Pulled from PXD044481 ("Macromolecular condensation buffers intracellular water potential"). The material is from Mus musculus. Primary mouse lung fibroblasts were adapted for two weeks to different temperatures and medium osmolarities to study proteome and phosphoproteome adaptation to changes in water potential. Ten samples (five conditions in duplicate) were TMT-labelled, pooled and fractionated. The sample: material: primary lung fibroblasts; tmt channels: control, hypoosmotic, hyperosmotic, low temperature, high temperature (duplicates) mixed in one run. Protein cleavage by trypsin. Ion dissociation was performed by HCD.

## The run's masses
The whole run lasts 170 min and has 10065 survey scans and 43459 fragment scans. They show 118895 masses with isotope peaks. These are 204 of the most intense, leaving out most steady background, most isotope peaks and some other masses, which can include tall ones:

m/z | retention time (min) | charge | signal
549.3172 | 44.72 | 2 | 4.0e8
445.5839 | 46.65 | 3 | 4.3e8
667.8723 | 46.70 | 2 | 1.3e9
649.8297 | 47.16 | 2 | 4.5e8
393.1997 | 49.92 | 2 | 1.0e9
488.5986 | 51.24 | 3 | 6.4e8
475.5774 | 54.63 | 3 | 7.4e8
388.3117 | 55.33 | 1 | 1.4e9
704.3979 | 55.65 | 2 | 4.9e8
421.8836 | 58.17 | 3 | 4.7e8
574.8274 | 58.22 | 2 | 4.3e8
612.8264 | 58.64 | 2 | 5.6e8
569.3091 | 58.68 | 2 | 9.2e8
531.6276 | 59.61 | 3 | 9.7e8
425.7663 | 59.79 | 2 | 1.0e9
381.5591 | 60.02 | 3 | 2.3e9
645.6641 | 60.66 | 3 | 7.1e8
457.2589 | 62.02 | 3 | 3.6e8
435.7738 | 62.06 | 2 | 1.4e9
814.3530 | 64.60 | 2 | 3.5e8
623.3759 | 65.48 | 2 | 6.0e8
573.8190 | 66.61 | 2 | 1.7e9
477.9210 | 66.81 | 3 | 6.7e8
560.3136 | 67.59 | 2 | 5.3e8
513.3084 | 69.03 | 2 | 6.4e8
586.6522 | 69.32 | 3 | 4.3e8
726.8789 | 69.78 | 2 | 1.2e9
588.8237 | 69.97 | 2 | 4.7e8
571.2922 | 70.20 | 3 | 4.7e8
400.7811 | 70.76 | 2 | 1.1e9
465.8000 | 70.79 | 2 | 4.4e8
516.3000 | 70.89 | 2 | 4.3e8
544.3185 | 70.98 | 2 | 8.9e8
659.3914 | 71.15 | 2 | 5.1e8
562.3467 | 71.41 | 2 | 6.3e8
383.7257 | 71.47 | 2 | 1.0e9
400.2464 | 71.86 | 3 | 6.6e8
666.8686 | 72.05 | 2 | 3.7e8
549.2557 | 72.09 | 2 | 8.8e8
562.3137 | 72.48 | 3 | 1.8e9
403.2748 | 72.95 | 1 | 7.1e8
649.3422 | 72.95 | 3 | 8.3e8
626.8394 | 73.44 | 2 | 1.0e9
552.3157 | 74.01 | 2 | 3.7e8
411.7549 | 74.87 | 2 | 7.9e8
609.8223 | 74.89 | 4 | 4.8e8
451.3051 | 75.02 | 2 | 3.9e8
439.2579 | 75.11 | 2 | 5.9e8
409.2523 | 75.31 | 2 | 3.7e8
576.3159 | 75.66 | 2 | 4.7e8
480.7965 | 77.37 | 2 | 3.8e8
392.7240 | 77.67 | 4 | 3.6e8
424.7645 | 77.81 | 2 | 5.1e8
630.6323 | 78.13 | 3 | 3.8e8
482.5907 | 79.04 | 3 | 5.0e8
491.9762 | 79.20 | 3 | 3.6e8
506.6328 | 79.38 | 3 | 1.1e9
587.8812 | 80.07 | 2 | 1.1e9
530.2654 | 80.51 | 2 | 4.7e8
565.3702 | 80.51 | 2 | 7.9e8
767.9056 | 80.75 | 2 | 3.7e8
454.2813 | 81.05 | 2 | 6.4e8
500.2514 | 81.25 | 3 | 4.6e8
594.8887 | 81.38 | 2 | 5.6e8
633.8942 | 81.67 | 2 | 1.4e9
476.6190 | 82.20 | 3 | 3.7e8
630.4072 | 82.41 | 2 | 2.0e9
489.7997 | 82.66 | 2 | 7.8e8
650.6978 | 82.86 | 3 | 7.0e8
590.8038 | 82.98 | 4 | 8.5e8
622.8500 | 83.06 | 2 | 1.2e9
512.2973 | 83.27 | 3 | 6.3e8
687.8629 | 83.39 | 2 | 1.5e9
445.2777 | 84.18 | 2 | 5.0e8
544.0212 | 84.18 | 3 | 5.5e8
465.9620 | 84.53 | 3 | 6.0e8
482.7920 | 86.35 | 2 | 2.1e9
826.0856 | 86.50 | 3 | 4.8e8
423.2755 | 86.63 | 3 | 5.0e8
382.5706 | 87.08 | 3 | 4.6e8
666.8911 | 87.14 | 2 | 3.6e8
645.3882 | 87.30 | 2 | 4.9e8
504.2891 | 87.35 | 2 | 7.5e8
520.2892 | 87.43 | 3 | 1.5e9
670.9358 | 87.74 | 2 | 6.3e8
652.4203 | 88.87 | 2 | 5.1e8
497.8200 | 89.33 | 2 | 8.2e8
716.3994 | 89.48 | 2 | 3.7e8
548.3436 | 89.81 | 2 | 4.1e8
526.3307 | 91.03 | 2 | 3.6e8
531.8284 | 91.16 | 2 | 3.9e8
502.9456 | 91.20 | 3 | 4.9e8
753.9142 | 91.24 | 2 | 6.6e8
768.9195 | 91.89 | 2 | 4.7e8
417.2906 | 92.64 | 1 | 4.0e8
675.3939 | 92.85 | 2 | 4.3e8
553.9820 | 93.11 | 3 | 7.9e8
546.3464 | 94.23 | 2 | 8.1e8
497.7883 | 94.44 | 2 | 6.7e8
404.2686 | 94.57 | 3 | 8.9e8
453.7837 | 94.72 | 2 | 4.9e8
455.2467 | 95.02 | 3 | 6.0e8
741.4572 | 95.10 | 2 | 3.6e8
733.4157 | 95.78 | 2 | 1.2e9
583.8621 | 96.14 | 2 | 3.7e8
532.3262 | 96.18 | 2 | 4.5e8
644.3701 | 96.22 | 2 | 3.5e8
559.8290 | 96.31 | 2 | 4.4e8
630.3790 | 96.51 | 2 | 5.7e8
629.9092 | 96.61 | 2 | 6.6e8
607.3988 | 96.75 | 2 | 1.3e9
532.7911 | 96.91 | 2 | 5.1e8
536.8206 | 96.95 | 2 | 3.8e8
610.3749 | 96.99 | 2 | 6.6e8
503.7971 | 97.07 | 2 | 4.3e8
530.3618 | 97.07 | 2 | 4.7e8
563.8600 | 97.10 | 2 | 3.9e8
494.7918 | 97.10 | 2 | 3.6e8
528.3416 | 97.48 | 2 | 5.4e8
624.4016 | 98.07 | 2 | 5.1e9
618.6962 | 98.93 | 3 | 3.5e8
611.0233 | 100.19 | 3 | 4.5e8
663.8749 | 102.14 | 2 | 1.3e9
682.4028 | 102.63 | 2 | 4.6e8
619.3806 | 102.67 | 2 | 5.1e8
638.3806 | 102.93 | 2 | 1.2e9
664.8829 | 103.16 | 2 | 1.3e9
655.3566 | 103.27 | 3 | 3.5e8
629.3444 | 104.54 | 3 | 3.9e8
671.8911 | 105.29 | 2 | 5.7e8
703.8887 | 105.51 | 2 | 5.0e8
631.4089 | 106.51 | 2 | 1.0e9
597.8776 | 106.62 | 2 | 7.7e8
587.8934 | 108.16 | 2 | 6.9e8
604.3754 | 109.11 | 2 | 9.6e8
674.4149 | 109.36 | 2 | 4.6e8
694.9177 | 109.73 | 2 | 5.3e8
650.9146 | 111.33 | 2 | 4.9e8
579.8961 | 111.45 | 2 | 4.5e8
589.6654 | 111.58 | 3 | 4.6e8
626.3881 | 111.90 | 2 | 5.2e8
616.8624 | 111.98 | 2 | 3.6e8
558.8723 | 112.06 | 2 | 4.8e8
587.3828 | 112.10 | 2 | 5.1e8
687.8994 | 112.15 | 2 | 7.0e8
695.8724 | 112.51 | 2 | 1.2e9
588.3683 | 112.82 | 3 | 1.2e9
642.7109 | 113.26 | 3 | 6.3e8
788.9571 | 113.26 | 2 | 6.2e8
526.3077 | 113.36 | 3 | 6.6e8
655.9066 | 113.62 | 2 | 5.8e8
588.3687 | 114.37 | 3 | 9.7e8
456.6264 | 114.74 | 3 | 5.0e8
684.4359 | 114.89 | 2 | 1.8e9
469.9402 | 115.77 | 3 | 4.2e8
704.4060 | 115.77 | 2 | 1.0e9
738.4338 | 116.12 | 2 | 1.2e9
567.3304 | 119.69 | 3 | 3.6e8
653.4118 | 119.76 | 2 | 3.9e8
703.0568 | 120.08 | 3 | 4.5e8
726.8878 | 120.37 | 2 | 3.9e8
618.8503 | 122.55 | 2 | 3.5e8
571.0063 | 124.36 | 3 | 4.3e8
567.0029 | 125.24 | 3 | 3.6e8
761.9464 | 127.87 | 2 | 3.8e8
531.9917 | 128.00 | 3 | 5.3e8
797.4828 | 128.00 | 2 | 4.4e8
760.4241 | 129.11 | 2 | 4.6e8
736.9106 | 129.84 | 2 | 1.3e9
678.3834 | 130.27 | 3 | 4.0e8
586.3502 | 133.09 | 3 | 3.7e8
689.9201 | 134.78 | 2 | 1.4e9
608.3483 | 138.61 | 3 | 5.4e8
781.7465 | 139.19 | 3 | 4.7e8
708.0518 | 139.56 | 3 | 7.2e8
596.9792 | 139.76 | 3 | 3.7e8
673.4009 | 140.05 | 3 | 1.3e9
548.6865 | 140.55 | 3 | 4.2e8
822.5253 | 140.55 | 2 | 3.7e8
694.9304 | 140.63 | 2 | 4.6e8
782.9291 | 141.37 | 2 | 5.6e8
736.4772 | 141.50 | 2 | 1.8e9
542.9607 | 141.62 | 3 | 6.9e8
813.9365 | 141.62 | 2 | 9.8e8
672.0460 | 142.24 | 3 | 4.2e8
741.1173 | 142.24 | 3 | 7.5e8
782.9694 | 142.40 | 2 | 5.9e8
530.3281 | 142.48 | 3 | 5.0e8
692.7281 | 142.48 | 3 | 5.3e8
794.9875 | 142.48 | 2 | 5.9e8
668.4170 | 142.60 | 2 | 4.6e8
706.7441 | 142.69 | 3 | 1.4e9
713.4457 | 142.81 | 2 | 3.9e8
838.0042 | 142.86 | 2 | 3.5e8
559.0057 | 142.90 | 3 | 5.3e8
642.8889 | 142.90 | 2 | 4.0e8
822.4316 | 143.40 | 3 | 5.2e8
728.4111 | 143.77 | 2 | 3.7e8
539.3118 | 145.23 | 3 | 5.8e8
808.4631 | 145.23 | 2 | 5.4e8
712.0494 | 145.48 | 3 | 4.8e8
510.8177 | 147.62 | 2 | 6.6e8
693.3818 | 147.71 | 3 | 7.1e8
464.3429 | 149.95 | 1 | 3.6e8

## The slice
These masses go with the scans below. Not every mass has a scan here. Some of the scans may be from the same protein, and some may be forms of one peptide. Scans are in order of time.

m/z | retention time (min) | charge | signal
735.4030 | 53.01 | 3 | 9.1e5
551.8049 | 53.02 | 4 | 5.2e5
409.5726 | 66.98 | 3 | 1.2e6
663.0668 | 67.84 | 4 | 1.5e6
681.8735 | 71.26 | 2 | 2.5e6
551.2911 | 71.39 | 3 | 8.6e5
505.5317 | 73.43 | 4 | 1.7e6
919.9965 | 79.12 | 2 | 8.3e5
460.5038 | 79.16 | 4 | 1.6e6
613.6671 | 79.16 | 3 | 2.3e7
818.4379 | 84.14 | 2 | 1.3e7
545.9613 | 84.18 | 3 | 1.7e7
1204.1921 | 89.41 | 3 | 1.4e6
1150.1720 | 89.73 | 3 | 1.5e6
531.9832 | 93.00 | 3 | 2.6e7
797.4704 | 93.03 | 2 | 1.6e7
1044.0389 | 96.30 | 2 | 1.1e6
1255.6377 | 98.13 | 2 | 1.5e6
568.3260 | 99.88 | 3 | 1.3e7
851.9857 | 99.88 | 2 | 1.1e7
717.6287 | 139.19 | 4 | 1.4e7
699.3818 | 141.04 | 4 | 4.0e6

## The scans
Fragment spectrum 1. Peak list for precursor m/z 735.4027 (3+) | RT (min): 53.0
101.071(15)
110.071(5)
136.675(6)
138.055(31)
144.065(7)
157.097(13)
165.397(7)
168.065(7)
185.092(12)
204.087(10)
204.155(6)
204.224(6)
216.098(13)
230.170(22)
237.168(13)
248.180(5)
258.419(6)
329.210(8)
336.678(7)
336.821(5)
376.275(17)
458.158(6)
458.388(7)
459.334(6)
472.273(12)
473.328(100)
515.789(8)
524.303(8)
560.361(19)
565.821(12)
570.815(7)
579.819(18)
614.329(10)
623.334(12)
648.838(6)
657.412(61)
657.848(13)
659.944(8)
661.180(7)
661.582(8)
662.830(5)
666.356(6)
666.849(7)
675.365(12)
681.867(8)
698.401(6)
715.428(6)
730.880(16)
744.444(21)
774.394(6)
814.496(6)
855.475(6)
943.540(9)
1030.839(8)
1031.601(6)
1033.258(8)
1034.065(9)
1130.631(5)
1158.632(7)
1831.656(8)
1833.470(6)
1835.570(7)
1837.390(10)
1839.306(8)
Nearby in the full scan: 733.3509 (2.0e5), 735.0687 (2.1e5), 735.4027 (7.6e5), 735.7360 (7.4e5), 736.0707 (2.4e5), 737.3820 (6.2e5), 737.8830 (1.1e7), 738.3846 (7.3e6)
Ions assigned: 376.275 (y1 +K(+229.16)), 473.328 (y2 +P), 237.168 (y2^2+), 560.361 (y3 +S), 657.412 (y4 +P), 329.210 (y4^2+), 744.444 (y5 +S), 715.428 (b4), 814.496 (b5 +V), 943.540 (b6 +E), 472.273 (b6^2+), 515.789 (b7^2+ +S), 1158.632 (b8 +Q), 579.819 (b8^2+), 623.334 (b9^2+ +S), 666.849 (b10^2+ +S), 730.880 (b11^2+ +Q), 774.394 (b12^2+ +S), 855.475 (y6-NH3), 698.401 (b4-NH3), 570.815 (b8-H2O^2+), 614.329 (b9-H2O^2+), 657.848 (b10-H2O^2+), 1130.631 (a8), 157.097 (internal SP-CO), 185.092 (internal SP), 216.098 (internal SQ), 101.071 (imm. Q), 230.170 (intact tag)
First choice: (+229.16)-RETVVESQSSQSPSPK(+229.16)
Estimated confidence: 0.99
Alternative assignments: none in contention

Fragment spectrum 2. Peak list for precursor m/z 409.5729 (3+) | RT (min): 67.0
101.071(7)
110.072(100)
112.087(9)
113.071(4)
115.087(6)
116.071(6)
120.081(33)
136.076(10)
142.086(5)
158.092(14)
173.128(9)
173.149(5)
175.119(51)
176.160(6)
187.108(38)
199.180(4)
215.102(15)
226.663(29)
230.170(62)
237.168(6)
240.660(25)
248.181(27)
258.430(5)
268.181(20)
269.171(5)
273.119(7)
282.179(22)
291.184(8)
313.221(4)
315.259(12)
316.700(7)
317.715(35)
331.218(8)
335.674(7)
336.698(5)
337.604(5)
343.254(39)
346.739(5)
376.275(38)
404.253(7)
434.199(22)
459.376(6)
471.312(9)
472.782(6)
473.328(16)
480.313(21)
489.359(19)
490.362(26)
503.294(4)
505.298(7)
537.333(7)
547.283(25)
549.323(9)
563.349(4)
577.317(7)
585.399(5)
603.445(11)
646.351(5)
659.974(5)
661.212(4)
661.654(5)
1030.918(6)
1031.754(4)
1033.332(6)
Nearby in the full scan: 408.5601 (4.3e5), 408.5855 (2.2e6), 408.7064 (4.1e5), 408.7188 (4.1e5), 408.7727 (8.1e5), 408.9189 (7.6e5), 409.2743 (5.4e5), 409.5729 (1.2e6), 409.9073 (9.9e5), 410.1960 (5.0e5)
Ions assigned: 175.119 (y1 +R), 434.199 (y4 +GSD), 547.283 (y5 +L), 646.351 (y6 +V), 343.254 (b1 +(+229.16)-L), 480.313 (b2 +H), 240.660 (b2^2+), 291.184 (b3^2+ +T), 158.092 (y1-NH3), 273.119 (y2-NH3), 563.349 (b3-H2O), 282.179 (b3-H2O^2+), 315.259 (a1), 110.072 (imm. H), 112.087 (imm. R-NH3), 230.170 (intact tag)
First choice: (+229.16)-LHTVLGSDR
Estimated confidence: 0.99
Alternative assignments: none in contention

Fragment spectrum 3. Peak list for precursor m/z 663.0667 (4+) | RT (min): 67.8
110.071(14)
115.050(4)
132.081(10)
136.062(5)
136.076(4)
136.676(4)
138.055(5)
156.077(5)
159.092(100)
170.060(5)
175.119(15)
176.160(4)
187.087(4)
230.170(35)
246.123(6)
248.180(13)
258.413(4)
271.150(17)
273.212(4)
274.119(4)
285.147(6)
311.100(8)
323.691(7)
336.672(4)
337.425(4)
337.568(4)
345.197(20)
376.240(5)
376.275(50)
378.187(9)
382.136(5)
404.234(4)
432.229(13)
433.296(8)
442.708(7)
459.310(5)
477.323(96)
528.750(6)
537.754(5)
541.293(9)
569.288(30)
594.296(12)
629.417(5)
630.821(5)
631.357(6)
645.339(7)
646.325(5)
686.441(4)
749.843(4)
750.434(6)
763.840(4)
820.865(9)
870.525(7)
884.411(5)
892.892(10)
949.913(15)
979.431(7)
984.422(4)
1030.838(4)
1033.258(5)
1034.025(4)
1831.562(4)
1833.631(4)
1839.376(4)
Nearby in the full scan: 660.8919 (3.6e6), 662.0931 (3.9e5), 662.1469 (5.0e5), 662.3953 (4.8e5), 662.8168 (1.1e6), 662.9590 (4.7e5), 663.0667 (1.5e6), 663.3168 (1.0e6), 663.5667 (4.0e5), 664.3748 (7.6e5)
Ions assigned: 376.275 (y1 +K(+229.16)), 477.323 (y2 +T), 750.434 (y4 +SW), 345.197 (b1 +(+229.16)-D), 432.229 (b2 +S), 569.288 (b3 +H), 285.147 (b3^2+), 378.187 (b4^2+ +W), 884.411 (b5 +E), 442.708 (b5^2+), 763.840 (b10^2+), 820.865 (b11^2+ +N), 892.892 (b13^2+ +SG), 949.913 (b14^2+ +N), 459.310 (y2-H2O), 323.691 (y3-NH3^2+), 984.422 (b15-H2O^2+), 404.234 (a2), 541.293 (a3), 246.123 (internal SW-CO), 271.150 (internal NR), 274.119 (internal SW), 110.071 (imm. H), 159.092 (imm. W), 230.170 (intact tag)
First choice: (+229.16)-DSHWEENRNENSGNSWTK(+229.16) isolated at M+1
Estimated confidence: 0.99
Alternative assignments: none in contention

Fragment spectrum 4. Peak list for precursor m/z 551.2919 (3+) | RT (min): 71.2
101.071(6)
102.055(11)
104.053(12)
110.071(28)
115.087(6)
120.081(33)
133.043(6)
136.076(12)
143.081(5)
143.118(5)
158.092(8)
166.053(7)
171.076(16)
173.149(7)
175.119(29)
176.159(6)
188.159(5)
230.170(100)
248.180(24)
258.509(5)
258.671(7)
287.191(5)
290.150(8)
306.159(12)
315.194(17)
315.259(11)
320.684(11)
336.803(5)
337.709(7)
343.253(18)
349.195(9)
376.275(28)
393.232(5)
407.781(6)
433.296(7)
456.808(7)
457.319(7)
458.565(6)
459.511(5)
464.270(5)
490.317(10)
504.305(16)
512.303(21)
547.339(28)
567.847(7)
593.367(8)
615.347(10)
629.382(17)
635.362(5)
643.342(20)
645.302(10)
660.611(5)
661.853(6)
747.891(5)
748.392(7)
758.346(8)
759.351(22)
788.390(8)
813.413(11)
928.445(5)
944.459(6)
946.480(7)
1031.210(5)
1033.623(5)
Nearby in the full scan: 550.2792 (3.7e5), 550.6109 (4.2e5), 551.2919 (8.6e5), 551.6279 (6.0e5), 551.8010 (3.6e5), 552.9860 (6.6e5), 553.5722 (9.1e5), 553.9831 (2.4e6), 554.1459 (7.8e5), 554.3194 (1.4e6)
Ions assigned: 376.275 (y1 +K(+229.16)), 433.296 (y2 +G), 490.317 (y3 +G), 547.339 (y4 +G), 343.253 (b1 +(+229.16)-L), 788.390 (b5), 928.445 (b7-CH4SO), 315.259 (a1), 104.053 (imm. M), 133.043 (imm. C(cam)), 230.170 (intact tag)
First choice: (+229.16)-LNNC(+57.02)GM(+15.99)GIGGGK(+229.16)
Estimated confidence: 0.99
Alternative assignments: none in contention

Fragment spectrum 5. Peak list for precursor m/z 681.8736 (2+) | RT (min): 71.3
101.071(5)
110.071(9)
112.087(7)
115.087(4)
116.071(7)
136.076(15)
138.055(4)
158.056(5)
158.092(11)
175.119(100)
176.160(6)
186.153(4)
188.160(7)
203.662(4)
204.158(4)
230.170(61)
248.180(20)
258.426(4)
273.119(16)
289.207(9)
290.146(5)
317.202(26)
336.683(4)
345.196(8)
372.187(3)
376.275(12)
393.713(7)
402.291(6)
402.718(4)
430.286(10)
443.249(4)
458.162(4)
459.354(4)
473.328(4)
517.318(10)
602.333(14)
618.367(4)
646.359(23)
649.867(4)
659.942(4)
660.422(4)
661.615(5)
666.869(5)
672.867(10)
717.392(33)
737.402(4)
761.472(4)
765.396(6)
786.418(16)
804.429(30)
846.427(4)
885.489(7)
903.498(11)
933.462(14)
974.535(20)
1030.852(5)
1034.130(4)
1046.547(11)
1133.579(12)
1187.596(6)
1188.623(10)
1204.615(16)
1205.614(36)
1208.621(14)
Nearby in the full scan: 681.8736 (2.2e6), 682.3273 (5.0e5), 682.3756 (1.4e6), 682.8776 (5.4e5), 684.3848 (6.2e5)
Ions assigned: 175.119 (y1 +R), 290.146 (y2 +D), 846.427 (y8), 933.462 (y9 +S), 1046.547 (y10 +L), 317.202 (b1 +(+229.16)-S), 430.286 (b2 +L), 517.318 (b3 +S), 646.359 (b4 +E), 717.392 (b5 +A), 804.429 (b6 +S), 903.498 (b7 +V), 974.535 (b8 +A), 1188.623 (b10 +VD), 158.092 (y1-NH3), 273.119 (y2-NH3), 372.187 (y3-NH3), 786.418 (b6-H2O), 885.489 (b7-H2O), 289.207 (a1), 402.291 (a2), 618.367 (a4), 672.867 (parent-H2O^2+), 112.087 (imm. R-NH3), 230.170 (intact tag)
First choice: (+229.16)-SLSEASVAVDR
Estimated confidence: 0.99
Alternative assignments: none in contention

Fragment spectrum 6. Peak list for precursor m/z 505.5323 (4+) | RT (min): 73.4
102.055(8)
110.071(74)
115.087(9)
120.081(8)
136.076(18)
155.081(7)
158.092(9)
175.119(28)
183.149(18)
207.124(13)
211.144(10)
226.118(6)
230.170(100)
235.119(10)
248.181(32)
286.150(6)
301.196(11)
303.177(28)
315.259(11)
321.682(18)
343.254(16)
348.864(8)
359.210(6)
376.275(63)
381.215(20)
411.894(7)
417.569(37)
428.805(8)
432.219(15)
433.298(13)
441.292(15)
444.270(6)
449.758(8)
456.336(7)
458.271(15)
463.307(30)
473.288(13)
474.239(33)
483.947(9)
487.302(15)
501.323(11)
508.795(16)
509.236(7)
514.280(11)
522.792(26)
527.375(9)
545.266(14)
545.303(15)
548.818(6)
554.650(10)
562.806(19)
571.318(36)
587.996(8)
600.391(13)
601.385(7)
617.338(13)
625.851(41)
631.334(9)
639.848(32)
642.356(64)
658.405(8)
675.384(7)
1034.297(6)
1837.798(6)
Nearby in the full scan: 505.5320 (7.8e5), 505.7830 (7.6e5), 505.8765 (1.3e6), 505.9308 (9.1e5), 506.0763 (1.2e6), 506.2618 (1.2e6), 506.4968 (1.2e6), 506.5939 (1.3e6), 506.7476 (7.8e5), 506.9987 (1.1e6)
Ions assigned: 175.119 (y1 +R), 303.177 (y2 +Q), 432.219 (y3 +E), 545.303 (y4 +L), 642.356 (y5 +P), 321.682 (y5^2+), 458.271 (b5^2+), 522.792 (b6^2+ +E), 348.864 (b6^3+), 571.318 (b7^2+ +P), 381.215 (b7^3+), 639.848 (b8^2+ +H), 158.092 (y1-NH3), 286.150 (y2-NH3), 449.758 (b5-NH3^2+), 514.280 (b6-NH3^2+), 562.806 (b7-NH3^2+), 631.334 (b8-NH3^2+), 102.055 (imm. E), 110.071 (imm. H), 120.081 (imm. F), 230.170 (intact tag)
First choice: (+229.16)-RRFPEEPHVPLEQR
Estimated confidence: 0.99
Alternative assignments: none in contention

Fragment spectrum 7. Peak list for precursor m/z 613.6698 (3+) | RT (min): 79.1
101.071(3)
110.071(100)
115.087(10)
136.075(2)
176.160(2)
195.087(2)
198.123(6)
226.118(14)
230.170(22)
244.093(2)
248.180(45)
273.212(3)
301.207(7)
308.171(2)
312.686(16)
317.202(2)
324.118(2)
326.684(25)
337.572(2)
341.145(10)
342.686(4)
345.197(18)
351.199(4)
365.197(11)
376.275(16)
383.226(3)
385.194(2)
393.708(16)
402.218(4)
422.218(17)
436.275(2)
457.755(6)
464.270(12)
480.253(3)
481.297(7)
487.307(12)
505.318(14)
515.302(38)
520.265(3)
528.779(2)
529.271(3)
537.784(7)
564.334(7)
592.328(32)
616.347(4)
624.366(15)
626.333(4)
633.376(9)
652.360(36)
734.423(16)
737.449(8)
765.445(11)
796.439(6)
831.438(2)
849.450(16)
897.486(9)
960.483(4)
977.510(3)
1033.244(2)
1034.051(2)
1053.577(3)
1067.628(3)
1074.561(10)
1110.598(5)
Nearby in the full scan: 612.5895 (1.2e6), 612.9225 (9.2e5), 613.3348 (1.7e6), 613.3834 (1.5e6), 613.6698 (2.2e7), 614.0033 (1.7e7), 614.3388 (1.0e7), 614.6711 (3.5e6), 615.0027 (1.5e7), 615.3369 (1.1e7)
Ions assigned: 376.275 (y1 +K(+229.16)), 505.318 (y2 +E), 633.376 (y3 +Q), 734.423 (y4 +T), 849.450 (y5 +D), 977.510 (y6 +Q), 1074.561 (y7 +P), 537.784 (y7^2+), 345.197 (b1 +(+229.16)-N(+0.98)), 402.218 (b2 +G), 515.302 (b3 +L), 652.360 (b4 +H), 326.684 (b4^2+), 765.445 (b5 +L), 383.226 (b5^2+), 616.347 (y3-NH3), 831.438 (y5-H2O), 960.483 (y6-NH3), 480.253 (y6-H2O^2+), 528.779 (y7-H2O^2+), 529.271 (y7-NH3^2+), 385.194 (b2-NH3), 317.202 (a1), 487.307 (a3), 624.366 (a4), 737.449 (a5), 198.123 (internal PQ-CO), 226.118 (internal PQ), 244.093 (internal QD), 308.171 (internal GLH), 341.145 (internal PQD), 101.071 (imm. Q), 110.071 (imm. H), 230.170 (intact tag)
First choice: (+229.16)-N(+0.98)GLHLPQDTQEK(+229.16)
Estimated confidence: 0.99
Alternative assignments: none in contention

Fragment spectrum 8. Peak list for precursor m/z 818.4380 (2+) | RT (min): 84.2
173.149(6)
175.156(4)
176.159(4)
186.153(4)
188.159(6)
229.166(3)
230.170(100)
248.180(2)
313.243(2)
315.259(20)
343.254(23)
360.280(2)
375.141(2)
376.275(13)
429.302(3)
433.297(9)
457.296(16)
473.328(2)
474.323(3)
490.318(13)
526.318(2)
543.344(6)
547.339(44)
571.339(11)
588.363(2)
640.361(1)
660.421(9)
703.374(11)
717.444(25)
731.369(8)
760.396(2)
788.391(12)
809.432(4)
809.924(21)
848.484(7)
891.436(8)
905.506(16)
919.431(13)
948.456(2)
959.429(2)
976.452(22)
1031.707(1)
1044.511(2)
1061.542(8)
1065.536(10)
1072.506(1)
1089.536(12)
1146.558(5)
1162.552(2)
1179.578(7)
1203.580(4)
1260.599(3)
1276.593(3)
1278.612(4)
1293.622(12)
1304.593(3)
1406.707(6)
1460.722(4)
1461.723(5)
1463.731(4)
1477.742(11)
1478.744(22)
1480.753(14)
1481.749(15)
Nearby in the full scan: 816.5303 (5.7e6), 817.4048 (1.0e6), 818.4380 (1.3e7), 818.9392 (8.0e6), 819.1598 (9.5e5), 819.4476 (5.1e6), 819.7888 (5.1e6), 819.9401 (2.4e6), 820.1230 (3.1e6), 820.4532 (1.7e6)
Compared with scan 4, this peptide measures about 15.99 Da lighter. The peaks in common include scan 4's b1, b5, y1, y2, y3 and y4.
Ions assigned: 376.275 (y1 +K(+229.16)), 433.297 (y2 +G), 490.318 (y3 +G), 547.339 (y4 +G), 660.421 (y5 +I), 717.444 (y6 +G), 848.484 (y7 +M), 905.506 (y8 +G), 1065.536 (y9 +C(+57.02)), 1179.578 (y10 +N), 1293.622 (y11 +N), 343.254 (b1 +(+229.16)-L), 457.296 (b2 +N), 571.339 (b3 +N), 731.369 (b4 +C(+57.02)), 788.391 (b5 +G), 919.431 (b6 +M), 976.452 (b7 +G), 1089.536 (b8 +I), 1146.558 (b9 +G), 1203.580 (b10 +G), 1260.599 (b11 +G), 1162.552 (y10-NH3), 1276.593 (y11-NH3), 959.429 (b7-NH3), 1072.506 (b8-NH3), 315.259 (a1), 429.302 (a2), 543.344 (a3), 703.374 (a4), 760.396 (a5), 891.436 (a6), 948.456 (a7), 1061.542 (a8), 809.432 (parent-H2O^2+), 809.924 (parent-NH3^2+), 230.170 (intact tag)
First choice: (+229.16)-LNNC(+57.02)GMGIGGGK(+229.16)
Estimated confidence: 0.99
Alternative assignments: none in contention

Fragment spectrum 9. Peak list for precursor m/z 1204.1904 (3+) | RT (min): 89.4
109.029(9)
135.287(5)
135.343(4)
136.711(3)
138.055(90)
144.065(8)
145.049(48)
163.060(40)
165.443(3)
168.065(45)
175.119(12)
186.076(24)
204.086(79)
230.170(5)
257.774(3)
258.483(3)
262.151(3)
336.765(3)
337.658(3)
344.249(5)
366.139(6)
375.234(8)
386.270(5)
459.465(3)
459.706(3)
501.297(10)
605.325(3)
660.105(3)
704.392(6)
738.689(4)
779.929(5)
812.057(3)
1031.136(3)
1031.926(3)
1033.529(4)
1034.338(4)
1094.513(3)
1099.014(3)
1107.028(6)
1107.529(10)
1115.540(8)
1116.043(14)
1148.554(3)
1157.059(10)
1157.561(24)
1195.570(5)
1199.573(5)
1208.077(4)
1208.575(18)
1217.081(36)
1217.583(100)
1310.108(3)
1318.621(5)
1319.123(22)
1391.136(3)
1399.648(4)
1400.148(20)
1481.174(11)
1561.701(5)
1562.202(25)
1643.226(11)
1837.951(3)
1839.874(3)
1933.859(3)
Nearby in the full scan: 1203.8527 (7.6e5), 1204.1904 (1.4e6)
Ions assigned: 175.119 (y1 +R), 262.151 (y2 +S), 375.234 (y3 +L), 605.325 (y5 +TE), 704.392 (y6 +V), 1094.513 (y9 +TC(+57.02)E), 386.270 (b1 +(+229.16)-R), 501.297 (b2 +D), 138.055 (HexNAc fragment), 144.065 (HexNAc fragment), 168.065 (HexNAc-2H2O), 186.076 (HexNAc-H2O), 204.086 (HexNAc), 366.139 (HexHexNAc), 1115.540 (Y0^2+), 1217.081 (Y1^2+), 1318.621 (Y2^2+), 1399.648 (Y3^2+), 1561.701 (Y5^2+), 230.170 (intact tag), 1116.043 (Y0^2+ M+1), 1217.583 (Y1^2+ M+1), 1319.123 (Y2^2+ M+1), 1400.148 (Y3^2+ M+1), 1562.202 (Y5^2+ M+1)
First choice: (+229.16)-RDAMVGN(+1378.48)YTC(+57.02)EVTELSR isolated at M+2
Estimated confidence: 0.90
Alternative assignments: none in contention

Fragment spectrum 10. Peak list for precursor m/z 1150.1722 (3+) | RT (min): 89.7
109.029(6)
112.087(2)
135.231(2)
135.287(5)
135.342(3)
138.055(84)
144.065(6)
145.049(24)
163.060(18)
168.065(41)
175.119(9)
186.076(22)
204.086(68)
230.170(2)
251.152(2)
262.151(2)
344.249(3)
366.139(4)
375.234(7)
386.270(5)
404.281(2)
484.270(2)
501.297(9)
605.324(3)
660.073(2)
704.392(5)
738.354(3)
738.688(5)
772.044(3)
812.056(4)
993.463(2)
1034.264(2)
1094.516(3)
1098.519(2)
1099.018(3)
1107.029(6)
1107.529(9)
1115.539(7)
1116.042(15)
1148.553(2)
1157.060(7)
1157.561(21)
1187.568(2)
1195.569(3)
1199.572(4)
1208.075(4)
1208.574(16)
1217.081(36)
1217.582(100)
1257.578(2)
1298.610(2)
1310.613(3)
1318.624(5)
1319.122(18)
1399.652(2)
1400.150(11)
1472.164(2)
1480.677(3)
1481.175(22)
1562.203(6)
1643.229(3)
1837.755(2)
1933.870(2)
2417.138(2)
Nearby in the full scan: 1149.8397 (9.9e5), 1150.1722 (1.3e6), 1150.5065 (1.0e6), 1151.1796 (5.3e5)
Ions assigned: 175.119 (y1 +R), 262.151 (y2 +S), 375.234 (y3 +L), 605.324 (y5 +TE), 704.392 (y6 +V), 993.463 (y8 +C(+57.02)E), 1094.516 (y9 +T), 1257.578 (y10 +Y), 386.270 (b1 +(+229.16)-R), 501.297 (b2 +D), 251.152 (b2^2+), 484.270 (b2-NH3), 138.055 (HexNAc fragment), 144.065 (HexNAc fragment), 168.065 (HexNAc-2H2O), 186.076 (HexNAc-H2O), 204.086 (HexNAc), 366.139 (HexHexNAc), 1115.539 (Y0^2+), 1217.081 (Y1^2+), 1318.624 (Y2^2+), 1399.652 (Y3^2+), 1480.677 (Y4^2+), 112.087 (imm. R-NH3), 230.170 (intact tag), 1116.042 (Y0^2+ M+1), 1217.582 (Y1^2+ M+1), 1319.122 (Y2^2+ M+1), 1400.150 (Y3^2+ M+1), 1481.175 (Y4^2+ M+1)
First choice: (+229.16)-RDAMVGN(+1216.42)YTC(+57.02)EVTELSR isolated at M+2
Estimated confidence: 0.90
Alternative assignments: none in contention

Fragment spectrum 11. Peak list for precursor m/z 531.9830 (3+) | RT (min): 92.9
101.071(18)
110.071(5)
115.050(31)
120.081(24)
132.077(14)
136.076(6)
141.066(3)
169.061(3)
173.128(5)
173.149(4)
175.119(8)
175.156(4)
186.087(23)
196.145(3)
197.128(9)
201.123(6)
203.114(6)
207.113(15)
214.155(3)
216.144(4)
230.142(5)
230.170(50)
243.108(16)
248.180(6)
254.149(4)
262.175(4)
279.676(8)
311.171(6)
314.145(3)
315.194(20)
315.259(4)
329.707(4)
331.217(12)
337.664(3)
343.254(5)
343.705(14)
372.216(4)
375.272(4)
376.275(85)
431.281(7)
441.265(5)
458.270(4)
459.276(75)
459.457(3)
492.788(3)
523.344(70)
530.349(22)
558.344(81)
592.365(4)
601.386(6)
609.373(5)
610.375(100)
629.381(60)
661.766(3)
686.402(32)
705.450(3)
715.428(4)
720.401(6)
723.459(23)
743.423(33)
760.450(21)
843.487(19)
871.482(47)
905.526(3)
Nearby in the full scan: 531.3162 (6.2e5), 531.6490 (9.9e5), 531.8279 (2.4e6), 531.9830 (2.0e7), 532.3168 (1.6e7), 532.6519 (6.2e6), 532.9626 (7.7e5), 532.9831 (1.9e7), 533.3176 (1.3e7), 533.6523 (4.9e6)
Ions assigned: 376.275 (y1 +K(+229.16)), 523.344 (y2 +F), 262.175 (y2^2+), 610.375 (y3 +S), 723.459 (y4 +L), 331.217 (b1 +(+229.16)-T), 459.276 (b2 +Q), 558.344 (b3 +V), 629.381 (b4 +A), 686.402 (b5 +G), 743.423 (b6 +G), 871.482 (b7 +Q), 592.365 (y3-H2O), 705.450 (y4-H2O), 441.265 (b2-H2O), 431.281 (a2), 530.349 (a3), 601.386 (a4), 715.428 (a6), 843.487 (a7), 115.050 (internal GG), 173.128 (internal LS-CO), 186.087 (internal GQ), 201.123 (internal LS), 243.108 (internal GGQ), 314.145 (internal AGGQ), 101.071 (imm. Q), 120.081 (imm. F), 230.170 (intact tag)
First choice: (+229.16)-TQVAGGQLSFK(+229.16)
Estimated confidence: 0.99
Alternative assignments: none in contention

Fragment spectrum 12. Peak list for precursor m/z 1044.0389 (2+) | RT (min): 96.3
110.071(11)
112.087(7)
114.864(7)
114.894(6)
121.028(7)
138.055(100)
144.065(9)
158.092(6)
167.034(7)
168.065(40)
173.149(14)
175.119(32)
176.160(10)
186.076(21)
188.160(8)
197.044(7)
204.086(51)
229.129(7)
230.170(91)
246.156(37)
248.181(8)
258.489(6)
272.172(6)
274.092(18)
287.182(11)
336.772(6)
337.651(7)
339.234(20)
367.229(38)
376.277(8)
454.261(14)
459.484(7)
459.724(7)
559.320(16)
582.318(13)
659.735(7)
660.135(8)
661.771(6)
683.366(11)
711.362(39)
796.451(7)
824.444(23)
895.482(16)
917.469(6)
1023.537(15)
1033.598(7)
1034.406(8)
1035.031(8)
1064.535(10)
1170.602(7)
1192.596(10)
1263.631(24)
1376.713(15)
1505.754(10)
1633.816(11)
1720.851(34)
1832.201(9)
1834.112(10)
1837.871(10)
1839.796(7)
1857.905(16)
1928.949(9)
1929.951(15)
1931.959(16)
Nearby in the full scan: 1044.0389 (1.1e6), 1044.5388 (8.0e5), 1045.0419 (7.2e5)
Ions assigned: 175.119 (y1 +R), 246.156 (y2 +A), 559.320 (y5 +LAE), 917.469 (y8 +QTE), 1064.535 (y9 +F), 1192.596 (y10 +Q), 1263.631 (y11 +A), 1376.713 (y12 +I), 1505.754 (y13 +E), 1633.816 (y14 +Q), 1720.851 (y15 +S), 367.229 (b1 +(+229.16)-H), 454.261 (b2 +S), 582.318 (b3 +Q), 711.362 (b4 +E), 824.444 (b5 +I), 895.482 (b6 +A), 1023.537 (b7 +Q), 1170.602 (b8 +F), 158.092 (y1-NH3), 229.129 (y2-NH3), 339.234 (a1), 683.366 (a4), 796.451 (a5), 1035.031 (parent-H2O^2+), 110.071 (imm. H), 112.087 (imm. R-NH3), 230.170 (intact tag)
First choice: (+229.16)-HSQEIAQFQTELAEAR
Estimated confidence: 0.99
Alternative assignments: none in contention

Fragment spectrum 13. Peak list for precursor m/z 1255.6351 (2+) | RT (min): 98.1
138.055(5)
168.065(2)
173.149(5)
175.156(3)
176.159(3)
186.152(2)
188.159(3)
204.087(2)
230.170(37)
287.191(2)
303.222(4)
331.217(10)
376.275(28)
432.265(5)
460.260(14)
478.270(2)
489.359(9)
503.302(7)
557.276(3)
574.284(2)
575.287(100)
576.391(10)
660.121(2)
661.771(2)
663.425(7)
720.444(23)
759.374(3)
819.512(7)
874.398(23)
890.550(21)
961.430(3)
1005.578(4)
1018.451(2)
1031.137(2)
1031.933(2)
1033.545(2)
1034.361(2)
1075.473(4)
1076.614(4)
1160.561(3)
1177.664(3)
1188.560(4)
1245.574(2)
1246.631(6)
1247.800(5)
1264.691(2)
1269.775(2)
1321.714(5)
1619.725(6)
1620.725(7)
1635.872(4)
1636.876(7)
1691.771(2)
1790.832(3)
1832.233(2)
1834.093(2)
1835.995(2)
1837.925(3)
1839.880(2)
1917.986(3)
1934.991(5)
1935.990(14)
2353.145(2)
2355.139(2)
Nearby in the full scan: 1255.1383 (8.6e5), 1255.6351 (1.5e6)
Ions assigned: 376.275 (y1 +K(+229.16)), 489.359 (y2 +L), 576.391 (y3 +S), 663.425 (y4 +S), 720.444 (y5 +G), 819.512 (y6 +V), 890.550 (y7 +A), 1005.578 (y8 +D), 1076.614 (y9 +A), 1177.664 (y10 +T), 1264.691 (y11 +S), 1321.714 (y12 +G), 1635.872 (y16), 1837.925 (y18 +SD), 1934.991 (y19 +P), 331.217 (b1 +(+229.16)-T), 460.260 (b2 +E), 575.287 (b3 +D), 759.374 (b5 +PS), 874.398 (b6 +D), 961.430 (b7 +S), 1018.451 (b8 +G), 1075.473 (b9 +G), 1188.560 (b10 +L), 1245.574 (b11 +G), 1619.725 (b15), 557.276 (b3-H2O), 303.222 (a1), 432.265 (a2), 1160.561 (a10), 1246.631 (parent-NH3^2+), 230.170 (intact tag), 1620.725 (b15 M+1), 1636.876 (y16 M+1), 1935.990 (y19 M+1)
First choice: (+229.16)-TEDPSDSGGLGSTADAVGSSLK(+229.16) isolated at M+1
Estimated confidence: 0.99
Alternative assignments: none in contention

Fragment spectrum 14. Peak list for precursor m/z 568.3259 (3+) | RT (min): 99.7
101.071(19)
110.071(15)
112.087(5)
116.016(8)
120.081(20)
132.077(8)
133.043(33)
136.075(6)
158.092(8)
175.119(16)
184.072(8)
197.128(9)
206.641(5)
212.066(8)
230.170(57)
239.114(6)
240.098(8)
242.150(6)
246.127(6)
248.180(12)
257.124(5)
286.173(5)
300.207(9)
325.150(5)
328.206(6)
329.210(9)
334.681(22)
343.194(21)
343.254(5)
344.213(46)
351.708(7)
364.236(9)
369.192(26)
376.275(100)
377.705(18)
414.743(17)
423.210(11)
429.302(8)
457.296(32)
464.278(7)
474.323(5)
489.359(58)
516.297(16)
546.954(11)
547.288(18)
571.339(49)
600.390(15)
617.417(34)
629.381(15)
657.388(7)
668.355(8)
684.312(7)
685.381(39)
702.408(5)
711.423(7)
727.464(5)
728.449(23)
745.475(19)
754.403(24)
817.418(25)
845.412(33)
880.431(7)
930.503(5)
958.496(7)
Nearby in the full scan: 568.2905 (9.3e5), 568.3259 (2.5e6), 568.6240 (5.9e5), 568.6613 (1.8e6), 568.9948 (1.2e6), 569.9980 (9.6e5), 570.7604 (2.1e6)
Ions assigned: 376.275 (y1 +K(+229.16)), 489.359 (y2 +L), 617.417 (y3 +Q), 745.475 (y4 +Q), 344.213 (b1 +(+229.16)-N), 457.296 (b2 +L), 571.339 (b3 +N), 685.381 (b4 +N), 845.412 (b5 +C(+57.02)), 958.496 (b6 +L), 600.390 (y3-NH3), 727.464 (y4-H2O), 728.449 (y4-NH3), 668.355 (b4-NH3), 429.302 (a2), 657.388 (a4), 817.418 (a5), 930.503 (a6), 242.150 (internal LQ), 257.124 (internal QQ), 101.071 (imm. Q), 133.043 (imm. C(cam)), 230.170 (intact tag)
First choice: (+229.16)-NLNNC(+57.02)LQQLK(+229.16)
Estimated confidence: 0.99
Alternative assignments: none in contention

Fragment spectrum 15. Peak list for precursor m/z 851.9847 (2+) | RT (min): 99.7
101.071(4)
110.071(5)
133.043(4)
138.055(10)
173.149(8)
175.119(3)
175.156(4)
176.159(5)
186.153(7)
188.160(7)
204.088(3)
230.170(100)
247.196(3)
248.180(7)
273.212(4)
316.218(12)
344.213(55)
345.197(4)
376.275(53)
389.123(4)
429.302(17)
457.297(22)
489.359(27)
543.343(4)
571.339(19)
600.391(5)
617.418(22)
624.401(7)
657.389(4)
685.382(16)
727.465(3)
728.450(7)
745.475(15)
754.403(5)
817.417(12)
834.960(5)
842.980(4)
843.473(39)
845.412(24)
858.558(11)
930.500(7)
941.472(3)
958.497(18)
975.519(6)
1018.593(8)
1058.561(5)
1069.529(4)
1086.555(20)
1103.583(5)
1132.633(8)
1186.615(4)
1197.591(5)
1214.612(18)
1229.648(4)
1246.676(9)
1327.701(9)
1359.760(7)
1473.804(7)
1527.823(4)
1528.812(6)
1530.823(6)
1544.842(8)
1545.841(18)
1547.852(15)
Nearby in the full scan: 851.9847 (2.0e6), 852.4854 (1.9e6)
Same neutral mass as scan 14, in a different charge state and at about the same time. Recurring here: that scan's b3, b4, b5, b6, y1, y2, y3 and y4.
Ions assigned: 376.275 (y1 +K(+229.16)), 489.359 (y2 +L), 617.418 (y3 +Q), 745.475 (y4 +Q), 858.558 (y5 +L), 1018.593 (y6 +C(+57.02)), 1132.633 (y7 +N), 1246.676 (y8 +N), 1359.760 (y9 +L), 344.213 (b1 +(+229.16)-N), 457.297 (b2 +L), 571.339 (b3 +N), 685.382 (b4 +N), 845.412 (b5 +C(+57.02)), 958.497 (b6 +L), 1086.555 (b7 +Q), 1214.612 (b8 +Q), 1327.701 (b9 +L), 600.391 (y3-NH3), 727.465 (y4-H2O), 728.450 (y4-NH3), 1229.648 (y8-NH3), 941.472 (b6-NH3), 1069.529 (b7-NH3), 1197.591 (b8-NH3), 316.218 (a1), 429.302 (a2), 543.343 (a3), 657.389 (a4), 817.417 (a5), 930.500 (a6), 1058.561 (a7), 1186.615 (a8), 842.980 (parent-H2O^2+), 843.473 (parent-NH3^2+), 389.123 (internal NNC(+57.02)), 101.071 (imm. Q), 133.043 (imm. C(cam)), 230.170 (intact tag)
First choice: (+229.16)-NLNNC(+57.02)LQQLK(+229.16)
Estimated confidence: 0.99
Alternative assignments: none in contention

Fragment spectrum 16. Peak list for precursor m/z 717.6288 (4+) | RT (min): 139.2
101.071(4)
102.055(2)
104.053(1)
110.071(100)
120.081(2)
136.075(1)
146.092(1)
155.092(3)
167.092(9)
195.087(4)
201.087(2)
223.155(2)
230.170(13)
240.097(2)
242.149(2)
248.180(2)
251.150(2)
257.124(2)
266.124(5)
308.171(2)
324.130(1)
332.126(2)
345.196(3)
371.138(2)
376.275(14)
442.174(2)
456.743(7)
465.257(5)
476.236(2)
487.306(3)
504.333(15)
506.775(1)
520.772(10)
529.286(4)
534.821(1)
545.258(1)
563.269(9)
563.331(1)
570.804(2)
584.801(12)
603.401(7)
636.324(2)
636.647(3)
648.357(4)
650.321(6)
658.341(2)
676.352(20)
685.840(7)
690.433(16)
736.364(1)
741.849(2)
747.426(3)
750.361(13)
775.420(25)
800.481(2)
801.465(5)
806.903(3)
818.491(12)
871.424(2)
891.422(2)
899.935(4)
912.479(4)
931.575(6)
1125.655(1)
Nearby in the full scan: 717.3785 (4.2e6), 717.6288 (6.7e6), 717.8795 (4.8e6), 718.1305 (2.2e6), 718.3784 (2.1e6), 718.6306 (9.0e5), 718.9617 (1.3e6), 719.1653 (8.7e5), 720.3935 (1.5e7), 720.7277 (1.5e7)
Ions assigned: 376.275 (y1 +K(+229.16)), 504.333 (y2 +Q), 603.401 (y3 +V), 690.433 (y4 +S), 818.491 (y5 +Q), 931.575 (y6 +L), 534.821 (y7^2+ +H), 1125.655 (y8 +G), 563.331 (y8^2+), 345.196 (b1 +(+229.16)-D), 476.236 (b2 +M), 563.269 (b3 +S), 676.352 (b4 +L), 775.420 (b5 +V), 912.479 (b6 +H), 456.743 (b6^2+), 520.772 (b7^2+ +Q), 584.801 (b8^2+ +Q), 650.321 (b9^2+ +M), 685.840 (b10^2+ +A), 750.361 (b11^2+ +E), 806.903 (b12^2+ +L), 871.424 (b13^2+ +E), 899.935 (b14^2+ +G), 487.306 (y2-NH3), 800.481 (y5-H2O), 801.465 (y5-NH3), 545.258 (b3-H2O), 658.341 (b4-H2O), 741.849 (b11-NH3^2+), 891.422 (b14-NH3^2+), 648.357 (a4), 747.426 (a5), 167.092 (internal GH-CO), 195.087 (internal GH), 201.087 (internal AE), 223.155 (internal HL-CO), 242.149 (internal LQ), 251.150 (internal HL), 257.124 (internal QQ), 266.124 (internal HQ), 308.171 (internal GHL), 324.130 (internal EGH), 332.126 (internal MAE), 101.071 (imm. Q), 102.055 (imm. E), 104.053 (imm. M), 110.071 (imm. H), 230.170 (intact tag)
First choice: (+229.16)-DMSLVHQQMAELEGHLQSVQK(+229.16) isolated at M+1
Estimated confidence: 0.99
Alternative assignments: none in contention

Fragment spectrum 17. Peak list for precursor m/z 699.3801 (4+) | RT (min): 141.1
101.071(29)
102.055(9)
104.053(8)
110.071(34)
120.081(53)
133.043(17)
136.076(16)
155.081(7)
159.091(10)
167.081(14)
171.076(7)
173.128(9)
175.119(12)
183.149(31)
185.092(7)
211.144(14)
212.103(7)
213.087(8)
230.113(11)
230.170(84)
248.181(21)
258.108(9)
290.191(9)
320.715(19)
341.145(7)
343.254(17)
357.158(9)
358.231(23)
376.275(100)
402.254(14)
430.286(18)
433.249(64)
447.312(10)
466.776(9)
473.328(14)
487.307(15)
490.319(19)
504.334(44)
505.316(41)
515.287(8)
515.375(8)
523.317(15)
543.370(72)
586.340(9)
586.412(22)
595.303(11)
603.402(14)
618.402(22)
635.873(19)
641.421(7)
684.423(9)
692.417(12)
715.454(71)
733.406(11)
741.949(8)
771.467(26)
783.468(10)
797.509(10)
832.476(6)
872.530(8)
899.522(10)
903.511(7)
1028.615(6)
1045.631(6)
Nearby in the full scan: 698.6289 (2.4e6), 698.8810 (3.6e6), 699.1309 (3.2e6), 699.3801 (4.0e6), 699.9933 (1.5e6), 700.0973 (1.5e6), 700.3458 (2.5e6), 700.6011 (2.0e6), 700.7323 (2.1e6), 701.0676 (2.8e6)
Ions assigned: 376.275 (y1 +K(+229.16)), 505.316 (y2 +E), 618.402 (y3 +L), 715.454 (y4 +P), 358.231 (y4^2+), 343.254 (b1 +(+229.16)-L), 430.286 (b2 +S), 543.370 (b3 +L), 771.467 (b5 +PM), 899.522 (b6 +Q), 487.307 (y2-H2O), 515.375 (a3), 357.158 (internal PMQ), 101.071 (imm. Q), 102.055 (imm. E), 104.053 (imm. M), 133.043 (imm. C(cam)), 230.170 (intact tag)
First choice: (+229.16)-LSLPMQETQLC(+57.02)STASSLPLEK(+229.16) isolated at M+3
Estimated confidence: 0.85
Alternative assignments: none of these (0.15)

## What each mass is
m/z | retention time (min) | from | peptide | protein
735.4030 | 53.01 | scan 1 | (+229.16)-RETVVESQSSQSPSPK(+229.16) | Scaf11
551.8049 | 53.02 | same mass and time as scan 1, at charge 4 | (+229.16)-RETVVESQSSQSPSPK(+229.16) | Scaf11
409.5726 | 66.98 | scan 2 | (+229.16)-LHTVLGSDR | Abcc5
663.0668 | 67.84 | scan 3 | (+229.16)-DSHWEENRNENSGNSWTK(+229.16) isolated at M+1 | Scaf11
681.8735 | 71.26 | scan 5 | (+229.16)-SLSEASVAVDR | Abcc5
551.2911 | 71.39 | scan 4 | (+229.16)-LNNC(+57.02)GM(+15.99)GIGGGK(+229.16) | Rangap1
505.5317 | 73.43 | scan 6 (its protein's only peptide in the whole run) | (+229.16)-RRFPEEPHVPLEQR | Nt5c (rests on one peptide)
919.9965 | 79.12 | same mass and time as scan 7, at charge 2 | (+229.16)-N(+0.98)GLHLPQDTQEK(+229.16) | Thop1
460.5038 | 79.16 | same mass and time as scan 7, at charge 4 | (+229.16)-N(+0.98)GLHLPQDTQEK(+229.16) | Thop1
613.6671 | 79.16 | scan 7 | (+229.16)-N(+0.98)GLHLPQDTQEK(+229.16) | Thop1
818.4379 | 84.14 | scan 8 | (+229.16)-LNNC(+57.02)GMGIGGGK(+229.16) | Rangap1
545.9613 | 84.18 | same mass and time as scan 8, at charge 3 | (+229.16)-LNNC(+57.02)GMGIGGGK(+229.16) | Rangap1
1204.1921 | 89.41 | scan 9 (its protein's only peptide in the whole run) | (+229.16)-RDAMVGN(+1378.48)YTC(+57.02)EVTELSR isolated at M+2 | Cd47 (rests on one peptide)
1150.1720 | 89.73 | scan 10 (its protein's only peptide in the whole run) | (+229.16)-RDAMVGN(+1216.42)YTC(+57.02)EVTELSR isolated at M+2 | Cd47 (rests on one peptide)
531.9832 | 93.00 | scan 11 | (+229.16)-TQVAGGQLSFK(+229.16) | Rangap1
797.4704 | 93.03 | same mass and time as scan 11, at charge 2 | (+229.16)-TQVAGGQLSFK(+229.16) | Rangap1
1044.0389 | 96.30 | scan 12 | (+229.16)-HSQEIAQFQTELAEAR | Golga3
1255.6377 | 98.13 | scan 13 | (+229.16)-TEDPSDSGGLGSTADAVGSSLK(+229.16) isolated at M+1 | Golga3
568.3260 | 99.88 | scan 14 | (+229.16)-NLNNC(+57.02)LQQLK(+229.16) | Golga3
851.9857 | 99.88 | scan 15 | (+229.16)-NLNNC(+57.02)LQQLK(+229.16) | Golga3
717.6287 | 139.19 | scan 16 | (+229.16)-DMSLVHQQMAELEGHLQSVQK(+229.16) isolated at M+1 | Golga3
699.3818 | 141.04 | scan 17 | (+229.16)-LSLPMQETQLC(+57.02)STASSLPLEK(+229.16) isolated at M+3 | Golga3

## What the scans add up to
- Scans 1 and 3: 2 peptides of MKIAA3013 protein (Scaf11, Q6ZPE9). These scans cover residues 873-888 and 1096-1113 of its 1461 residues.
- Scans 2 and 5: 2 peptides of ATP-binding cassette sub-family C member 5 (Abcc5, Q9R1X5). These scans cover residues 456-466 and 1387-1395 of its 1436 residues.
- Scans 4, 8 and 11: 2 peptides of Ran GTPase-activating protein 1 (Rangap1, P46061). These scans cover residues 16-26 and 149-160 of its 589 residues.
- Scans 12, 13, 14, 15, 16 and 17: 5 peptides of Golgin subfamily A member 3 (Golga3, P55937). These scans cover residues 126-146, 251-272, 903-923, 1243-1258 and 1422-1431 of its 1487 residues.